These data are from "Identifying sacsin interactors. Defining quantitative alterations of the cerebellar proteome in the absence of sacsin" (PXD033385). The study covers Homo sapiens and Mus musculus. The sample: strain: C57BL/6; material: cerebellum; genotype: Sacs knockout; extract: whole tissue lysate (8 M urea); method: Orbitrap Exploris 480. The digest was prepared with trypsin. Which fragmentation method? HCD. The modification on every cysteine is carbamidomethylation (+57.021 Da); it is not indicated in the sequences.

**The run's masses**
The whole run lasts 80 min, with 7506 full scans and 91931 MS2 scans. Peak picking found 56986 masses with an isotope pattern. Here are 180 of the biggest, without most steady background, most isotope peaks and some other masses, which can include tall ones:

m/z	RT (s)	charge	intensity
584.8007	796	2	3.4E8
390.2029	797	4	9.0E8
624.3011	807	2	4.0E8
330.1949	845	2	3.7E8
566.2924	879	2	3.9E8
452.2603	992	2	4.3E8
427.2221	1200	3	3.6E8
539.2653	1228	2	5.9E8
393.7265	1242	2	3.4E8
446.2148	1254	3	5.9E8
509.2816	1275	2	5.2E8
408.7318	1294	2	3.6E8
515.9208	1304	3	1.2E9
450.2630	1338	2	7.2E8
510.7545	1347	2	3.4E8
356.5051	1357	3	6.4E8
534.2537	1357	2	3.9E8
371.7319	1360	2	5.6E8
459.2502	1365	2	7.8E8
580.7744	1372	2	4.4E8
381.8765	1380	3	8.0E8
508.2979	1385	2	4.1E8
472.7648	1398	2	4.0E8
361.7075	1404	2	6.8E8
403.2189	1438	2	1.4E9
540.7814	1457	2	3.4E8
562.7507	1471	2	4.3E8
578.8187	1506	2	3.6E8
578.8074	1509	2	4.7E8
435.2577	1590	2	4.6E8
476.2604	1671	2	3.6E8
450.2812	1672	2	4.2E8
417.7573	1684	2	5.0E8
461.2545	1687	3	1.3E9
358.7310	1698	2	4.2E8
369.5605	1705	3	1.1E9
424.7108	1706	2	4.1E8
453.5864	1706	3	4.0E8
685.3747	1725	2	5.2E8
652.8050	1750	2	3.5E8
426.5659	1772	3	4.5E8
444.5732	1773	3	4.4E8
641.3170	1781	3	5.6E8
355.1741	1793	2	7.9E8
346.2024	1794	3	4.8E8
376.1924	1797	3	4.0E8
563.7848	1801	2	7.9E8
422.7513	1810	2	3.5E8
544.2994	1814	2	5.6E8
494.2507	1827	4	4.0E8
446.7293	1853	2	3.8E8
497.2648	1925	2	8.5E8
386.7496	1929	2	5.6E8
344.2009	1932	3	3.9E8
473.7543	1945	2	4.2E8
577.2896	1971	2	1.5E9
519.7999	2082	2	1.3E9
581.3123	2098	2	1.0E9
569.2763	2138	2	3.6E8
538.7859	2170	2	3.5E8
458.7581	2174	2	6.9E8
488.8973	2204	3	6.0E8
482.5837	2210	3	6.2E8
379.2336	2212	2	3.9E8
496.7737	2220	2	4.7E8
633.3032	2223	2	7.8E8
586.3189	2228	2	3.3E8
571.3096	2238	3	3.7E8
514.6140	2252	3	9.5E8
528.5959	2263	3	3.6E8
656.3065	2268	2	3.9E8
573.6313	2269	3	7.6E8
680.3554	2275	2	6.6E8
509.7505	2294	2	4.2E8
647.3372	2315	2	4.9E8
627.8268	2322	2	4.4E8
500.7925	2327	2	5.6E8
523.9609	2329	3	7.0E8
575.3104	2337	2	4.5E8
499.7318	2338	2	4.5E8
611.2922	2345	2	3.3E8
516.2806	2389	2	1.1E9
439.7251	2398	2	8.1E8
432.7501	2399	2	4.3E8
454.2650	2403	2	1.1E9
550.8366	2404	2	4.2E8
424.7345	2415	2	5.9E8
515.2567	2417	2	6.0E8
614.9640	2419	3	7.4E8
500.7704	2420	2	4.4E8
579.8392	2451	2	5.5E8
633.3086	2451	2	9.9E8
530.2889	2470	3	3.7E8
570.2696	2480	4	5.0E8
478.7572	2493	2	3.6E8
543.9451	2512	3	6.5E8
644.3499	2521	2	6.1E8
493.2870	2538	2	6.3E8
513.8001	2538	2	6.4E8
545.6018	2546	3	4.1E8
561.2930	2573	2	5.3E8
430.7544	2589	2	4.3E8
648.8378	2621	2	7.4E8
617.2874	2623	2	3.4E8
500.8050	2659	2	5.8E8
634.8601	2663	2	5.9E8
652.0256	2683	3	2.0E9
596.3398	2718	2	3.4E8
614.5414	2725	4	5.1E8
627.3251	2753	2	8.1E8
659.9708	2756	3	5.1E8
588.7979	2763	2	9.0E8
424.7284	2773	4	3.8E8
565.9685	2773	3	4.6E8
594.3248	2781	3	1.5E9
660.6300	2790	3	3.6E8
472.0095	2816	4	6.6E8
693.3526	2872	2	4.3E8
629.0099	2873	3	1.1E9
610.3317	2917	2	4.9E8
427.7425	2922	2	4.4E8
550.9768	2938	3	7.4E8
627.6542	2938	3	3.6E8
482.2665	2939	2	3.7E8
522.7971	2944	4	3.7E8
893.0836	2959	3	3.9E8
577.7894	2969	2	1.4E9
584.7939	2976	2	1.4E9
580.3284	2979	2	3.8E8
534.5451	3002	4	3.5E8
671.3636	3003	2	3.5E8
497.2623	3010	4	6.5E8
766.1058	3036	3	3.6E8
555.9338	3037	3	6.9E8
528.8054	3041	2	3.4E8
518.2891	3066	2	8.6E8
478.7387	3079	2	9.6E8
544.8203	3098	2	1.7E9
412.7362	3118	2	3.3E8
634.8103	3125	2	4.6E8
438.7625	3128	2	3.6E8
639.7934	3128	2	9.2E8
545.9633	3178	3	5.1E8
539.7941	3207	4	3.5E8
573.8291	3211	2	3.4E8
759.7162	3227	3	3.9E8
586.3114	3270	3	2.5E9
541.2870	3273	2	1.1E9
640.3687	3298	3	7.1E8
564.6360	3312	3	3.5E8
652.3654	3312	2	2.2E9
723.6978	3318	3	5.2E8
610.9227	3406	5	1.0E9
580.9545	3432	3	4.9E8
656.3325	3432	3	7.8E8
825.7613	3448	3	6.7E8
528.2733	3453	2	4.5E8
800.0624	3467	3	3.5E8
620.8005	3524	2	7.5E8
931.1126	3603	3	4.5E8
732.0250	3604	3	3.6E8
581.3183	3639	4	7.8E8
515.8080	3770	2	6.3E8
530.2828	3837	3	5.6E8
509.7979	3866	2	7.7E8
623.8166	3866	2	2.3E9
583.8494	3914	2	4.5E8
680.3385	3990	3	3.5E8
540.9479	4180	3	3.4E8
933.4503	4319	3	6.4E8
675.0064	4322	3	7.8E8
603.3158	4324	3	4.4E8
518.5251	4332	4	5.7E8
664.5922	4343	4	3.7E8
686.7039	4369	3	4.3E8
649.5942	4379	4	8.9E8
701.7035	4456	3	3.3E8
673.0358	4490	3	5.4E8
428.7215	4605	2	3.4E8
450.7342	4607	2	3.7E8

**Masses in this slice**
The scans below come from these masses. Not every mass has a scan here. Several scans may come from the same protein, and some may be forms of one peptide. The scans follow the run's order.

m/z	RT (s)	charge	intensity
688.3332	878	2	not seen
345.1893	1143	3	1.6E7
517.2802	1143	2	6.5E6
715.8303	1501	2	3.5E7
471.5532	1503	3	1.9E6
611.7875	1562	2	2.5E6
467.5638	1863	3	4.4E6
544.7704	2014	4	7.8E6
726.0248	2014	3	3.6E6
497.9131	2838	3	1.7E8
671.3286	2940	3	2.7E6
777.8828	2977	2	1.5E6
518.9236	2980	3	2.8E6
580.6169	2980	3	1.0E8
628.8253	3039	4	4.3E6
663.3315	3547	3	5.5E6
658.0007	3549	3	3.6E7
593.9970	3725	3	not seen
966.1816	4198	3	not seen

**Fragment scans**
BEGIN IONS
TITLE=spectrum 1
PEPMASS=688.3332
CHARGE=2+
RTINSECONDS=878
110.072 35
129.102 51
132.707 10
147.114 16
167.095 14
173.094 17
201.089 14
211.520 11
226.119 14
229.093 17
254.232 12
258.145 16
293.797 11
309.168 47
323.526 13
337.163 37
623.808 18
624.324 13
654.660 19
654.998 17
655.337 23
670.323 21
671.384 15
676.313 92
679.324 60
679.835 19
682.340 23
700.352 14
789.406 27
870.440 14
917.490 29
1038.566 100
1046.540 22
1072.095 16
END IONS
Assignment: EAEEKLPSDTEK - 99%
Marked peaks:
- y1, 147.114
- y6, 676.313
- y7, 789.406
- y8, 917.490
- y9, 1046.540
- y11^2, 623.808
- b2, 201.089
- b6, 700.352
- y1-18, 129.102
- y2-18, 258.145
- b6-18, 682.340
- a2, 173.094
- p-18^2, 679.324

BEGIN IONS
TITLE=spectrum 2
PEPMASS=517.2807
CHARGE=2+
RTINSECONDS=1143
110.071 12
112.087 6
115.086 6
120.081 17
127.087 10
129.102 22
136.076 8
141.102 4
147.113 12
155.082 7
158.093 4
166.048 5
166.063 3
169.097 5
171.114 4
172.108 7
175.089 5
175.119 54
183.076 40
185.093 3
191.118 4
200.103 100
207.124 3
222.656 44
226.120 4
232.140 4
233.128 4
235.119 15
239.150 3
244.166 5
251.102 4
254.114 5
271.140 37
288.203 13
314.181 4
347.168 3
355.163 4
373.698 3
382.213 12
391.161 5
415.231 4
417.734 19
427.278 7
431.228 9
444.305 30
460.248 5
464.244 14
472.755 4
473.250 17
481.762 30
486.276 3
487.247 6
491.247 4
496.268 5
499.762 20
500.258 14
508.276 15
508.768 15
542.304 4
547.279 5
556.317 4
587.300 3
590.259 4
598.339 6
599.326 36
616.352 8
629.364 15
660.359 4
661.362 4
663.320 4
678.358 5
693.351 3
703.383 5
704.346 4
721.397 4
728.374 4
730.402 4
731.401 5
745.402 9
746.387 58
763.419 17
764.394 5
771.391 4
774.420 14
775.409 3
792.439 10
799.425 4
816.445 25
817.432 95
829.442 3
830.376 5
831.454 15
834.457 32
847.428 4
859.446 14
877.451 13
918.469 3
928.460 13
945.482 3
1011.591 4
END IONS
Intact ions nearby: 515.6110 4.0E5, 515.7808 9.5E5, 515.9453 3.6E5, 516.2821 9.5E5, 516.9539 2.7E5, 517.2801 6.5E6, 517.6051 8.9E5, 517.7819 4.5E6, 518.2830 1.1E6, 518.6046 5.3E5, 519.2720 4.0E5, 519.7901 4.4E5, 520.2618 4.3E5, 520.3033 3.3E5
Assignment: AQAFGDRIR - 99%
Marked peaks:
- y1, 175.119
- y2, 288.203
- y3, 444.305
- y5, 616.352
- y6, 763.419
- y6^2, 382.213
- y7, 834.457
- y7^2, 417.734
- y8^2, 481.762
- b2, 200.103
- b3, 271.140
- b6, 590.259
- b8, 859.446
- y1-17, 158.093
- y3-17, 427.278
- y4-17, 542.304
- y5-18, 598.339
- y5-17, 599.326
- y6-18, 745.402
- y6-17, 746.387
- y6-17^2, 373.698
- y7-18, 816.445
- y7-17, 817.432
- y8-17, 945.482
- y8-18^2, 472.755
- y8-17^2, 473.250
- b2-17, 183.076
- b3-17, 254.114
- a2, 172.108
- p-18^2, 508.276
- p-17^2, 508.768
- internal AFGD, 391.161
- R-17 immonium, 112.087
- F immonium, 120.081

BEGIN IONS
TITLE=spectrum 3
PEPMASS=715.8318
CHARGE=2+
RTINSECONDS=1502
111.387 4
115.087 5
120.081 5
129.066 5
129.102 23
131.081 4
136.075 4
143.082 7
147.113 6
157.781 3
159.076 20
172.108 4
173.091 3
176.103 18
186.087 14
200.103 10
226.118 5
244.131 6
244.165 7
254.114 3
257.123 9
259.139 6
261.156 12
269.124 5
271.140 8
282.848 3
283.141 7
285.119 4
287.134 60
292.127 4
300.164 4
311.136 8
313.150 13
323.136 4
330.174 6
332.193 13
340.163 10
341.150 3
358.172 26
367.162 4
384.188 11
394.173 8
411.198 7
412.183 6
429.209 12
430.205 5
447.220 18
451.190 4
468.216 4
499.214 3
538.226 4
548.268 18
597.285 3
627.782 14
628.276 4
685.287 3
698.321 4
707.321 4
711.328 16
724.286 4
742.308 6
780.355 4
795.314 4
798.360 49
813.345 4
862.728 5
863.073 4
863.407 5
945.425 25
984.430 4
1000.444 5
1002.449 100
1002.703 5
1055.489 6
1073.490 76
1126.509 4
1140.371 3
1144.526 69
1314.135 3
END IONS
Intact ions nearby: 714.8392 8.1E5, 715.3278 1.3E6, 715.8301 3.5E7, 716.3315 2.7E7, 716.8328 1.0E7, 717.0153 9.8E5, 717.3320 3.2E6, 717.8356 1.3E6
Assignment: TGQAAGFSYTDANK - 99%
Marked peaks:
- y1, 147.113
- y2, 261.156
- y3, 332.193
- y4, 447.220
- y5, 548.268
- y6, 711.328
- y7, 798.360
- y8, 945.425
- y9, 1002.449
- y10, 1073.490
- y11, 1144.526
- b2, 159.076
- b3, 287.134
- b4, 358.172
- b5, 429.209
- b10, 984.430
- y1-18, 129.102
- y2-17, 244.131
- y7-18, 780.355
- y10-18, 1055.489
- y11-18, 1126.509
- y12-17^2, 628.276
- b3-18, 269.124
- b4-18, 340.163
- b4-17, 341.150
- b5-18, 411.198
- b5-17, 412.183
- b6-18, 468.216
- a2, 131.081
- a3, 259.139
- a4, 330.174
- p-17^2, 707.321
- internal AA-28, 115.087
- internal AG, 129.066
- internal AA, 143.082
- internal QA-28, 172.108
- internal GQ, 186.087
- internal QA, 200.103
- internal GQA, 257.123
- internal QAA, 271.140
- internal GFS, 292.127
- internal FSYT, 499.214
- F immonium, 120.081
- Y immonium, 136.075

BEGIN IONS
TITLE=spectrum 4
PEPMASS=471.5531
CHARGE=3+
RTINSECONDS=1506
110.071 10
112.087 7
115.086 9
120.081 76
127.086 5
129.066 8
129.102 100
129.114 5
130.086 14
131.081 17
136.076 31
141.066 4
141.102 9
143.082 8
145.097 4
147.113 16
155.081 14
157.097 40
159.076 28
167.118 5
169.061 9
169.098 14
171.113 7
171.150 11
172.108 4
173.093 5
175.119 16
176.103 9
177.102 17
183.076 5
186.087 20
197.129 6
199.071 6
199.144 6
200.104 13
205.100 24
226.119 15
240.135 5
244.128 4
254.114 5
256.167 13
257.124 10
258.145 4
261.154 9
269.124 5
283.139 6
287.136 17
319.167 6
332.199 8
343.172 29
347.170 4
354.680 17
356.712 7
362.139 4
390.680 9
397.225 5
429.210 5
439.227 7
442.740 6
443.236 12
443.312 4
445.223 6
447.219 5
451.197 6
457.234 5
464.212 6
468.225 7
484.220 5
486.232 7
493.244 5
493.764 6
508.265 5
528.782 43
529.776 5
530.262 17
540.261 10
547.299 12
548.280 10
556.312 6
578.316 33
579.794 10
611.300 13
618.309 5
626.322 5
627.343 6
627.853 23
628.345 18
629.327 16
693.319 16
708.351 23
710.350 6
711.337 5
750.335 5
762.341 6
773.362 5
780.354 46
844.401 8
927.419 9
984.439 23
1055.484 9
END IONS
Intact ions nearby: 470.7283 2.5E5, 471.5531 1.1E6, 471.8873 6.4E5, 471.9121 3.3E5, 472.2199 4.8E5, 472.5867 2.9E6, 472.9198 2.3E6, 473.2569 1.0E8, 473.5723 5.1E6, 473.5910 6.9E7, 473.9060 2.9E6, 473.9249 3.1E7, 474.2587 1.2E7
Assignment: unidentified

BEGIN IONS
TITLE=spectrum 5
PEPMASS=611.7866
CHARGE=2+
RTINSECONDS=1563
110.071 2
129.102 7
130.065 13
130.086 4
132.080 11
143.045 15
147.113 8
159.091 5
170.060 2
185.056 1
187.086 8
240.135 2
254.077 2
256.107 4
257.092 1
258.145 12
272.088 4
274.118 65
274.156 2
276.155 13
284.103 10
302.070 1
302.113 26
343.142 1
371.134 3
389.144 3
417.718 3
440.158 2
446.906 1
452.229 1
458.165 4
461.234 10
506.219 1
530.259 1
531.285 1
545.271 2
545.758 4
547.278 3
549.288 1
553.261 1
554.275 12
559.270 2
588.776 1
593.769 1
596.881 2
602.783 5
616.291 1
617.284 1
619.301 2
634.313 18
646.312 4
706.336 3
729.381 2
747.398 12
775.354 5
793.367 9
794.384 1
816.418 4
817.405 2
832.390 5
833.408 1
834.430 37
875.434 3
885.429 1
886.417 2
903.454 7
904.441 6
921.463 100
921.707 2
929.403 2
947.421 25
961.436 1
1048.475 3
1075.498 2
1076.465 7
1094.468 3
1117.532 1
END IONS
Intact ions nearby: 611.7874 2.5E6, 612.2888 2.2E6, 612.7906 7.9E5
Assignment: DWSSLSRDEK - 99%
Marked peaks:
- y1, 147.113
- y2, 276.155
- y4, 547.278
- y5, 634.313
- y6, 747.398
- y7, 834.430
- y7^2, 417.718
- y8, 921.463
- y8^2, 461.234
- y9^2, 554.275
- b2, 302.113
- b3, 389.144
- b7, 832.390
- b8, 947.421
- b9, 1076.465
- y1-18, 129.102
- y1-17, 130.086
- y2-18, 258.145
- y4-17, 530.259
- y5-17, 617.284
- y6-18, 729.381
- y7-18, 816.418
- y7-17, 817.405
- y8-18, 903.454
- y8-17, 904.441
- y8-18^2, 452.229
- y9-18^2, 545.271
- y9-17^2, 545.758
- b2-18, 284.103
- b3-18, 371.134
- b4-18, 458.165
- b8-18, 929.403
- a2, 274.118
- p-18^2, 602.783
- W immonium, 159.091

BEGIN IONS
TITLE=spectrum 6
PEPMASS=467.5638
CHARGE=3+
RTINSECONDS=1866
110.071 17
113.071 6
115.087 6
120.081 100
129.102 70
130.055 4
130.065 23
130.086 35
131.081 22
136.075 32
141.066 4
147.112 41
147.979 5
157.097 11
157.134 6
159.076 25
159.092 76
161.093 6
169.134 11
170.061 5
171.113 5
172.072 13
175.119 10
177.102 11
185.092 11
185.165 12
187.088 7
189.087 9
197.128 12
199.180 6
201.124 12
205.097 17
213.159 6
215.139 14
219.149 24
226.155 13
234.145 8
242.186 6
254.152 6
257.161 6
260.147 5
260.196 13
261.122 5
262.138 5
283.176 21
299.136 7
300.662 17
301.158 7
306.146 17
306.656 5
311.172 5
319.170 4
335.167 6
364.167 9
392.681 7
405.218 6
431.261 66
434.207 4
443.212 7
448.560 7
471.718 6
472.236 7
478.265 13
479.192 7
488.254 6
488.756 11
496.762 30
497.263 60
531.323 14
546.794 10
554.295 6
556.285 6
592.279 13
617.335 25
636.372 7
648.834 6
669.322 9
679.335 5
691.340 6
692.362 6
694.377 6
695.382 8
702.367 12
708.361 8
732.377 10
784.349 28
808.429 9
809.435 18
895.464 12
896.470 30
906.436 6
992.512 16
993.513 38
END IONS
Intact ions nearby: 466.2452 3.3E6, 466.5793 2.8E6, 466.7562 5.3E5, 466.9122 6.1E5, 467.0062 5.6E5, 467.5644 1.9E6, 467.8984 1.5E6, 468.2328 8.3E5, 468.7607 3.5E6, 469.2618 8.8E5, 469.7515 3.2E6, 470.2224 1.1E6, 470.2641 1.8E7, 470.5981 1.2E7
Assignment: GGT(-18.01)LKDDDWGNIK - 50%; else GGTLKD(-18.01)DDWGNIK - 20%; else GGTLKDD(-18.01)DWGNIK - 15%
Marked peaks under the best match:
- y1, 147.112
- y2, 260.196
- y4, 431.261
- y5, 617.335
- y6, 732.377
- y12^3, 448.560
- b4, 311.172
- b6, 554.295
- b7, 669.322
- b7^2, 335.167
- b8, 784.349
- b8^2, 392.681
- y1-18, 129.102
- y1-17, 130.086
- y2-18, 242.186
- y5-17^2, 300.662
- a4, 283.176
- internal GT(-18.01)L, 254.152
- W immonium, 159.092

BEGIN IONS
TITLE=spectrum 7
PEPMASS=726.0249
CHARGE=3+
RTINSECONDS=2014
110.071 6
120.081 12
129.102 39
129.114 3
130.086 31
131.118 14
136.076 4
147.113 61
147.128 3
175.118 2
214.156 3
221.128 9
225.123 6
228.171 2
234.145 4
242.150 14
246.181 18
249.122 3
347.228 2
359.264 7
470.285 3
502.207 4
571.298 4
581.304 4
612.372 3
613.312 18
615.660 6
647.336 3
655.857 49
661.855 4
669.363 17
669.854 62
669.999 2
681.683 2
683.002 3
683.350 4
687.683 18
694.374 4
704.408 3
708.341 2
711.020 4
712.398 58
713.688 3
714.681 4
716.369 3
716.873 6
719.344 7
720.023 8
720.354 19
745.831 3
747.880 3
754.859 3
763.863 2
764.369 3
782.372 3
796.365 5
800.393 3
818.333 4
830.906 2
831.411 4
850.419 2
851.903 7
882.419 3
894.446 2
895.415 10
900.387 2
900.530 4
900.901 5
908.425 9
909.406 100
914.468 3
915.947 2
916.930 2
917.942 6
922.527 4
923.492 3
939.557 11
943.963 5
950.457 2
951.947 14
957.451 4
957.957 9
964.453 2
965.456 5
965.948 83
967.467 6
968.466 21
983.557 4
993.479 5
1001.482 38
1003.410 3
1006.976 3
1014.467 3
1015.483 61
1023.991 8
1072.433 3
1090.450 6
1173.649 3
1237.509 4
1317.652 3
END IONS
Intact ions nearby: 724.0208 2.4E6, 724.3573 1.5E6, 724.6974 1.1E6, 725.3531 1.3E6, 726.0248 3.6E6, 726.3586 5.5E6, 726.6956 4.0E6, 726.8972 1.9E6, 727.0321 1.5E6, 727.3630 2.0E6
Assignment: DSESRNENASFPRTPELVK - 99%
Marked peaks:
- y1, 147.113
- y2, 246.181
- y3, 359.264
- y8, 939.557
- y8^2, 470.285
- y10, 1173.649
- y16^3, 615.660
- y18^3, 687.683
- b7, 818.333
- b9, 1003.410
- b9^2, 502.207
- b10, 1090.450
- b11, 1237.509
- b13^2, 745.831
- b14^2, 796.365
- b16^2, 909.406
- b17^2, 965.948
- b18^2, 1015.483
- y1-18, 129.102
- y1-17, 130.086
- y2-18, 228.171
- y8-17, 922.527
- y16-17^2, 914.468
- b10-18, 1072.433
- b16-17^2, 900.901
- b18-17^2, 1006.976
- p-18^3, 720.023
- p-17^3, 720.354
- internal PRTPE, 581.304
- F immonium, 120.081
- R immonium, 129.114

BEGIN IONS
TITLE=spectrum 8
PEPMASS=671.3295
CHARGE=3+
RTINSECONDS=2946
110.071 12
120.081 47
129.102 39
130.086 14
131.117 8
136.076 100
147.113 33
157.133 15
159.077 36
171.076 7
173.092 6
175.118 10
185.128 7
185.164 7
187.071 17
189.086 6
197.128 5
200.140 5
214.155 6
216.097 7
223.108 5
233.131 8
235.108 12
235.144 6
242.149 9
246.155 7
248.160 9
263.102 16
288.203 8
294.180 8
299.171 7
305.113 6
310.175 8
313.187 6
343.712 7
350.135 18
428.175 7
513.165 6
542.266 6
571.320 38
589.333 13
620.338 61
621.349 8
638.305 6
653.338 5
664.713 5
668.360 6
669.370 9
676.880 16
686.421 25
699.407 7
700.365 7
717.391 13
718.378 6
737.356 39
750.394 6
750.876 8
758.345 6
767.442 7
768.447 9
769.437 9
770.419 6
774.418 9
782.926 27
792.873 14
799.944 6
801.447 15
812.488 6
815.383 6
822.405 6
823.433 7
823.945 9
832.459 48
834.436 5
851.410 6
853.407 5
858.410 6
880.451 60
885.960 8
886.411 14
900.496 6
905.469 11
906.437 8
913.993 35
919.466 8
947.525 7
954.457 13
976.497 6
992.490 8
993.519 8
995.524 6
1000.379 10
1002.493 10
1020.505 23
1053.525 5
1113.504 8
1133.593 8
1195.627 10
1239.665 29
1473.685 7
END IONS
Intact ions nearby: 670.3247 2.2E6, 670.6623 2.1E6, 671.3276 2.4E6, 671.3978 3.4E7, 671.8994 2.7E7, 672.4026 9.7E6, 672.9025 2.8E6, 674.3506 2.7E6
Assignment: FDSYM(+15.99)IPTNDLKPGELR - 99%
Marked peaks:
- y1, 175.118
- y2, 288.203
- y5, 571.320
- y6, 699.407
- y7, 812.488
- y11, 1239.665
- y11^2, 620.338
- y12^2, 676.880
- y13^2, 750.394
- b2, 263.102
- b3, 350.135
- y12-17^2, 668.360
- a2, 235.108
- internal PTND, 428.175
- internal DSYM(+15.99), 513.165
- F immonium, 120.081
- Y immonium, 136.076

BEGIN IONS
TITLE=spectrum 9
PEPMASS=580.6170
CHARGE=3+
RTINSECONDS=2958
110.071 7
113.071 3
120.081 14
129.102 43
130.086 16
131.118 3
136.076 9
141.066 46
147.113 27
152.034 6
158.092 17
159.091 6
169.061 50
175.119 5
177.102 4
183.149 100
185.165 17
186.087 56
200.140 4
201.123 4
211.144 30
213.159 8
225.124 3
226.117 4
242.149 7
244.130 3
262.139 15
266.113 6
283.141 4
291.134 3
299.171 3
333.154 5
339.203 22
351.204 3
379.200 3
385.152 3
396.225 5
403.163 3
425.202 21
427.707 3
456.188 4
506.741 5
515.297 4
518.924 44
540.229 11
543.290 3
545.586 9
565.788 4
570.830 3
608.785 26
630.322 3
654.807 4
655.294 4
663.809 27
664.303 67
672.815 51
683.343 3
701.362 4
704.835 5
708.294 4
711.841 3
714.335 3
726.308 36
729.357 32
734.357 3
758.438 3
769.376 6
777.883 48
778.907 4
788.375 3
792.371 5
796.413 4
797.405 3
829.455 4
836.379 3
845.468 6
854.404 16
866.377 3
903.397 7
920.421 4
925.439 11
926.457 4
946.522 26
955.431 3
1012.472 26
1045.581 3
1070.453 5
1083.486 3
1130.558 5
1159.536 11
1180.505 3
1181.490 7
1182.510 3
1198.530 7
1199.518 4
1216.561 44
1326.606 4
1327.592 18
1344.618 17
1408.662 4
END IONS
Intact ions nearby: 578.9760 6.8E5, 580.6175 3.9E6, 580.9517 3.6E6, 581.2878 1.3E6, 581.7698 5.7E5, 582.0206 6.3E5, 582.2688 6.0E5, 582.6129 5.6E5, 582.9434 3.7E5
Assignment: ANPIQGFSAKWDYDK - 99%
Marked peaks:
- y1, 147.113
- y2, 262.139
- y3, 425.202
- y4, 540.229
- y5, 726.308
- y6, 854.404
- y6^2, 427.707
- y7, 925.439
- y8, 1012.472
- y8^2, 506.741
- y9, 1159.536
- y10, 1216.561
- y10^2, 608.785
- y11, 1344.618
- y11^2, 672.815
- y12^2, 729.357
- y13^2, 777.883
- y13^3, 518.924
- b2, 186.087
- b3, 283.141
- b4, 396.225
- y1-18, 129.102
- y1-17, 130.086
- y2-18, 244.130
- y5-18, 708.294
- y11-18, 1326.606
- y11-17, 1327.592
- y11-18^2, 663.809
- y11-17^2, 664.303
- y13-17^2, 769.376
- b2-17, 169.061
- b3-17, 266.113
- b4-17, 379.200
- a2, 158.092
- internal PI-28, 183.149
- internal AK, 200.140
- internal PI, 211.144
- internal IQ, 242.149
- internal IQG, 299.171
- internal QGF, 333.154
- internal PIQ, 339.203
- internal PIQGF, 543.290
- internal PIQGFS, 630.322
- F immonium, 120.081
- Y immonium, 136.076
- W immonium, 159.091

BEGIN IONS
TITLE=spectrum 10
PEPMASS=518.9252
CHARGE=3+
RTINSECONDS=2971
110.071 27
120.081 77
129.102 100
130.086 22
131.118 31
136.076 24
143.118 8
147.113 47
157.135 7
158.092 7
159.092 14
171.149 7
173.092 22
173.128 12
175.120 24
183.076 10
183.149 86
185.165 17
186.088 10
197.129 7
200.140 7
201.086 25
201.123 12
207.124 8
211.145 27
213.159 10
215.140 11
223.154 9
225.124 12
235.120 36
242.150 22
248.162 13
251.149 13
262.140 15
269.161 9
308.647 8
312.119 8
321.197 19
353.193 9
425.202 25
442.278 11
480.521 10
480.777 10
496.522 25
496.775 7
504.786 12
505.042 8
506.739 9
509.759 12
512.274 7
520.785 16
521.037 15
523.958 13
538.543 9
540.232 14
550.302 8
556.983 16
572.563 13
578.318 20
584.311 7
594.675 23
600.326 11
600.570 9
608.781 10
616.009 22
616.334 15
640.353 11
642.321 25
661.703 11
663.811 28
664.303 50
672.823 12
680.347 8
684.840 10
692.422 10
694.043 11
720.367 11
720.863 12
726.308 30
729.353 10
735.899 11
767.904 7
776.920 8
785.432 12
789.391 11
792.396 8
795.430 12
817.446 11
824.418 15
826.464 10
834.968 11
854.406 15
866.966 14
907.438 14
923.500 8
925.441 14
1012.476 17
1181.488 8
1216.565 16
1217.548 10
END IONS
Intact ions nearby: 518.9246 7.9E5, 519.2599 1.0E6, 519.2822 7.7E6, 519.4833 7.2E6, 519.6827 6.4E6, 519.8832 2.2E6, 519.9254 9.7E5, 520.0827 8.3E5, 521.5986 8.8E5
Against scan 9, the neutral mass is about 185.08 Da lighter. The two peak together, so the shorter may have broken off the longer in the ion source. Recurring here: scan 9's y5, y6, y7, y8, y8^2, y10, y10^2 and y12^2. Moved by the same mass: scan 9's b4 to 211.145 (b2 here).
Assignment: PIQGFSAKWDYDK - 99%
Marked peaks:
- y1, 147.113
- y2, 262.140
- y3, 425.202
- y4, 540.232
- y5, 726.308
- y6, 854.406
- y7, 925.441
- y8, 1012.476
- y8^2, 506.739
- y10, 1216.565
- y10^2, 608.781
- y12^2, 729.353
- b2, 211.145
- y1-18, 129.102
- y1-17, 130.086
- y7-18, 907.438
- y11-18^2, 663.811
- y11-17^2, 664.303
- b3-18, 321.197
- a2, 183.149
- F immonium, 120.081
- Y immonium, 136.076
- W immonium, 159.092

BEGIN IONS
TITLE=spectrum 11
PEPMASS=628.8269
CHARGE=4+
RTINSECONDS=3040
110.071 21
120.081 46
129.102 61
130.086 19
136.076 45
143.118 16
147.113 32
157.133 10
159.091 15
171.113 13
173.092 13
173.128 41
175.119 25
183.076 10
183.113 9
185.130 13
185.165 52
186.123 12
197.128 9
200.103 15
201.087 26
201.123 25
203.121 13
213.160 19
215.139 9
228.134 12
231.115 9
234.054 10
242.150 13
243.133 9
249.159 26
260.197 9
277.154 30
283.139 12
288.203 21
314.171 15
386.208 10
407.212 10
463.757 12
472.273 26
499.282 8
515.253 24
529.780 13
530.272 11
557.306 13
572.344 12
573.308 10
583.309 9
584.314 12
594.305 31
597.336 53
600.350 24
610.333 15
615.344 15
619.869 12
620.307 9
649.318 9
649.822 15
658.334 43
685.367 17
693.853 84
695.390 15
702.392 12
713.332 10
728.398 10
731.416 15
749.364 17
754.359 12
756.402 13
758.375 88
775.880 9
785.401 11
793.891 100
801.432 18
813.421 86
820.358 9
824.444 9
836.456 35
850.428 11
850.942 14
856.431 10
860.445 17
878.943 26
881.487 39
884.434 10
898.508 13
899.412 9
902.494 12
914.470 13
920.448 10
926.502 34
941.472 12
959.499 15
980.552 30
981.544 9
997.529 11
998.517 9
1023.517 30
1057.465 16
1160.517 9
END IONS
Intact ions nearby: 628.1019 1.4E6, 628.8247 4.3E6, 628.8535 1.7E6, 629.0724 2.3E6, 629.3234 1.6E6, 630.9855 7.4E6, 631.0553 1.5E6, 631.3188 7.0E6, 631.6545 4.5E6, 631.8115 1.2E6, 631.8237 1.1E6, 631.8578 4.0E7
Assignment: SLREAQAGLAEAQEDLEAERVAR - 90%
Marked peaks:
- y1, 175.119
- y8^2, 472.273
- y9^2, 529.780
- y10^2, 594.305
- y11^2, 658.334
- y12^2, 693.853
- y13^2, 758.375
- y14^2, 793.891
- y15^2, 850.428
- y16^2, 878.943
- y17^2, 914.470
- b2, 201.123
- b5, 557.306
- b6, 685.367
- b7, 756.402
- b8, 813.421
- b8^2, 407.212
- b9, 926.502
- b9^2, 463.757
- b10, 997.529
- b10^2, 499.282
- y11-17^2, 649.822
- y13-18^2, 749.364
- b2-18, 183.113
- a2, 173.128
- a9, 898.508
- internal AGL, 242.150
- internal LAE, 314.171

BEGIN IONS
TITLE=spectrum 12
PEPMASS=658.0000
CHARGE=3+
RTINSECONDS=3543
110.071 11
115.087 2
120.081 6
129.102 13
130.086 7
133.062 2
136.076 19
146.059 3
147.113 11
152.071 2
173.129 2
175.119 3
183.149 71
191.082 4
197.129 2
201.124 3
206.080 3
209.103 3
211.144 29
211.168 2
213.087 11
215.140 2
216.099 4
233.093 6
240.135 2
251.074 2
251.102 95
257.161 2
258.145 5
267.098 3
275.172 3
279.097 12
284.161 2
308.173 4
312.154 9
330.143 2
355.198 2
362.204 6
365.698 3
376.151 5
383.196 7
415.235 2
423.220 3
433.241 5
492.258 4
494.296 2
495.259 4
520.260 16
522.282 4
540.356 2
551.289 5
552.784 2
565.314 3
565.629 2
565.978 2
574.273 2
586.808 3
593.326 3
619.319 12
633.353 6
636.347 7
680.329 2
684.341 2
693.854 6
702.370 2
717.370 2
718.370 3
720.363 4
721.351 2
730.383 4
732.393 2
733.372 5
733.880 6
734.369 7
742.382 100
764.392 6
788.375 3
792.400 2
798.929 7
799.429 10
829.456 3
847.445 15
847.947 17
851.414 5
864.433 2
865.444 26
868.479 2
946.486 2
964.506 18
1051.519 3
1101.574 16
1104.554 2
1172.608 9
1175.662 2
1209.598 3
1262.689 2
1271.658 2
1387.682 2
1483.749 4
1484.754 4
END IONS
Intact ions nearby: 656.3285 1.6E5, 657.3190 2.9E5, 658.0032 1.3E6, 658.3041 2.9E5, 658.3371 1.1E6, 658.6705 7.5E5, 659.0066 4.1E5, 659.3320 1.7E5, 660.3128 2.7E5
Assignment: DYPLPDVAHVTMLSASQK - 99%
Marked peaks:
- y1, 147.113
- y2, 275.172
- y3, 362.204
- y4, 433.241
- y6, 633.353
- y7, 764.392
- y8, 865.444
- y9, 964.506
- y10, 1101.574
- y10^2, 551.289
- y11, 1172.608
- y11^2, 586.808
- y12, 1271.658
- y12^2, 636.347
- y13^2, 693.854
- y14, 1483.749
- y14^2, 742.382
- y15^2, 798.929
- y16^2, 847.445
- b2, 279.097
- b3, 376.151
- y1-18, 129.102
- y1-17, 130.086
- y2-18, 257.161
- y2-17, 258.145
- y4-18, 415.235
- y6-18^2, 308.173
- y9-18, 946.486
- y14-18^2, 733.372
- y14-17^2, 733.880
- a2, 251.102
- internal VT-28, 173.129
- internal PL-28, 183.149
- internal VT, 201.124
- internal AH, 209.103
- internal PL, 211.144
- internal PD, 213.087
- internal SQ, 216.099
- internal TM, 233.093
- internal PDV, 312.154
- internal PLPD, 423.220
- internal PLPDVA, 593.326
- internal PDVAHV, 619.319
- H immonium, 110.071
- Y immonium, 136.076
- y15^2 iso1, 799.429
- y16^2 iso1, 847.947
- y14 iso1, 1484.754

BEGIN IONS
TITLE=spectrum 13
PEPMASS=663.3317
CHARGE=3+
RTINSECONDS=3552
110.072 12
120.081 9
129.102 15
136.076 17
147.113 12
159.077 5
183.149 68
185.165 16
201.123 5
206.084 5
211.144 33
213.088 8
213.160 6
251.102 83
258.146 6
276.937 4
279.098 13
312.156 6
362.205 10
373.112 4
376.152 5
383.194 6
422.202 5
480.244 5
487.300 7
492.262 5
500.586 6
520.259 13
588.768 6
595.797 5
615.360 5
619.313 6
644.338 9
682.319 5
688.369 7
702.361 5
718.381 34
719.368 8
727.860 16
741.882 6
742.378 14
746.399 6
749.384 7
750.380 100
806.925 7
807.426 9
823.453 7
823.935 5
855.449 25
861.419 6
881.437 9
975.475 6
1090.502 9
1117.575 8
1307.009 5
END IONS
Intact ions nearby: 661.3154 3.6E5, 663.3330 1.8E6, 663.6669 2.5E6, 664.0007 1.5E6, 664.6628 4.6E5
Assignment: DYPLPDVAHVTM(+15.99)LSASQK - 40%
Marked peaks:
- y1, 147.113
- y3, 362.205
- y8, 881.437
- y10, 1117.575
- y12^2, 644.338
- y14^2, 750.380
- y15^2, 806.925
- y16^2, 855.449
- b2, 279.098
- b3, 376.152
- y1-18, 129.102
- y2-17, 258.146
- y14-64^2, 718.381
- y16-64^2, 823.453
- b11-18^2, 595.797
- a2, 251.102
- internal SA, 159.077
- internal PL-28, 183.149
- internal VT, 201.123
- internal PL, 211.144
- internal PD, 213.088
- internal PDV, 312.156
- internal PDVA, 383.194
- H immonium, 110.072
- Y immonium, 136.076
- y15^2 iso1, 807.426

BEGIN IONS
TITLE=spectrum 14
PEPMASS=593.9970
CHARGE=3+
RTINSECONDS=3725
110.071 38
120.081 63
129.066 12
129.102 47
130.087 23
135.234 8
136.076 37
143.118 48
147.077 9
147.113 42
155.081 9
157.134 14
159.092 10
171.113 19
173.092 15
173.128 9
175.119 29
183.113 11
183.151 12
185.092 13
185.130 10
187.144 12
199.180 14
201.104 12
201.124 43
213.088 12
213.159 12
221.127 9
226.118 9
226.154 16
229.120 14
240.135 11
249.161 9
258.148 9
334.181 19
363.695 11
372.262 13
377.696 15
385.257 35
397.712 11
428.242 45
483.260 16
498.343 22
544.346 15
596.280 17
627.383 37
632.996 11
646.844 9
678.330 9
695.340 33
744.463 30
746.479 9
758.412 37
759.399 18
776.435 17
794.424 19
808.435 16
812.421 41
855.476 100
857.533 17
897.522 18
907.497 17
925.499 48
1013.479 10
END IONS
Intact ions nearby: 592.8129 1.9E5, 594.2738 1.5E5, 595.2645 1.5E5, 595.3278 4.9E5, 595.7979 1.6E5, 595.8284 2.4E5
Assignment: EVDNRVVLPMELPIR - 99%
Marked peaks:
- y1, 175.119
- y3, 385.257
- y4, 498.343
- y5, 627.383
- y6, 758.412
- y7, 855.476
- y7^2, 428.242
- y13^2, 776.435
- b2, 229.120
- b7, 812.421
- b8, 925.499
- b5-18, 596.280
- b6-18, 695.340
- b7-18, 794.424
- b7-18^2, 397.712
- b8-18, 907.497
- a2, 201.124
- a8, 897.522
- internal VL, 213.159

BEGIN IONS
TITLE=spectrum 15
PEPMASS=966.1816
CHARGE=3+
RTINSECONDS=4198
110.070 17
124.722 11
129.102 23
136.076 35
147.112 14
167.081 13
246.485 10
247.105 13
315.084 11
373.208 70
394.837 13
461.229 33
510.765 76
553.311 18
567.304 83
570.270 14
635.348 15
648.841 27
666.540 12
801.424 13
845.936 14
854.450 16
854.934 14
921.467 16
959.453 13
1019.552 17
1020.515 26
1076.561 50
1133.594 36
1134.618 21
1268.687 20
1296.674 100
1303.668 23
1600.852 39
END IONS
Assignment: TLSHRNPDVLYPSLNIGSFDLAIPEK - 90%
Marked peaks:
- y1, 147.112
- y3, 373.208
- y9, 1019.552
- y10, 1076.561
- y12, 1303.668
- y15, 1600.852
- b8, 921.467
- b8^2, 461.229
- b9, 1020.515
- b9^2, 510.765
- b10, 1133.594
- b10^2, 567.304
- b11, 1296.674
- b11^2, 648.841
- b15^2, 854.450
- y1-18, 129.102
- b15-17^2, 845.936
- H immonium, 110.070
- Y immonium, 136.076

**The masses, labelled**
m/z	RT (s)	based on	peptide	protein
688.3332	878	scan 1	EAEEKLPSDTEK	Rtn4
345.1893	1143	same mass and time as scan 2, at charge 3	AQAFGDRIR	Apoe
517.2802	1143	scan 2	AQAFGDRIR	Apoe
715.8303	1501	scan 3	TGQAAGFSYTDANK	Cycs
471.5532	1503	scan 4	unknown	-
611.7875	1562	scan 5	DWSSLSRDEK	Cox4i1
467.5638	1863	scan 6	GGT(-18.01)LKDDDWGNIK (site uncertain)	Usp14
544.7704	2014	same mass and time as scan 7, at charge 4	DSESRNENASFPRTPELVK	Rtn4
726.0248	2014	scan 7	DSESRNENASFPRTPELVK	Rtn4
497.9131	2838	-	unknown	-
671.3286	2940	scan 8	FDSYM(+15.99)IPTNDLKPGELR	Mtco2
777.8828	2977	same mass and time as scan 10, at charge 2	PIQGFSAKWDYDK	Cox4i1
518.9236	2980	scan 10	PIQGFSAKWDYDK	Cox4i1
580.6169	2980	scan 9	ANPIQGFSAKWDYDK	Cox4i1
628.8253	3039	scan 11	SLREAQAGLAEAQEDLEAERVAR	Myh14
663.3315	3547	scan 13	DYPLPDVAHVTM(+15.99)LSASQK (only a guess)	Cox4i1, if the peptide is right
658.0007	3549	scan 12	DYPLPDVAHVTMLSASQK	Cox4i1
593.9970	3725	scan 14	EVDNRVVLPMELPIR	Mtco2
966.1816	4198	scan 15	TLSHRNPDVLYPSLNIGSFDLAIPEK	Alg2

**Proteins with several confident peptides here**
- Scans 1 and 7: 2 peptides of Reticulon-4 (Rtn4, Q99P72). These scans cover residues 417-435 and 946-957 of its 1162 residues.
- Scans 5, 9, 10 and 12: 4 peptides of Cytochrome c oxidase subunit 4 isoform 1, mitochondrial (Cox4i1, P19783). These scans cover residues 43-60, 69-78 and 150-164 of its 169 residues. Scan 13 may belong here too.
- Scans 8 and 14: 2 peptides of Cytochrome c oxidase subunit 2 (Mtco2, P00405). These scans cover residues 118-134 and 137-151 of its 227 residues.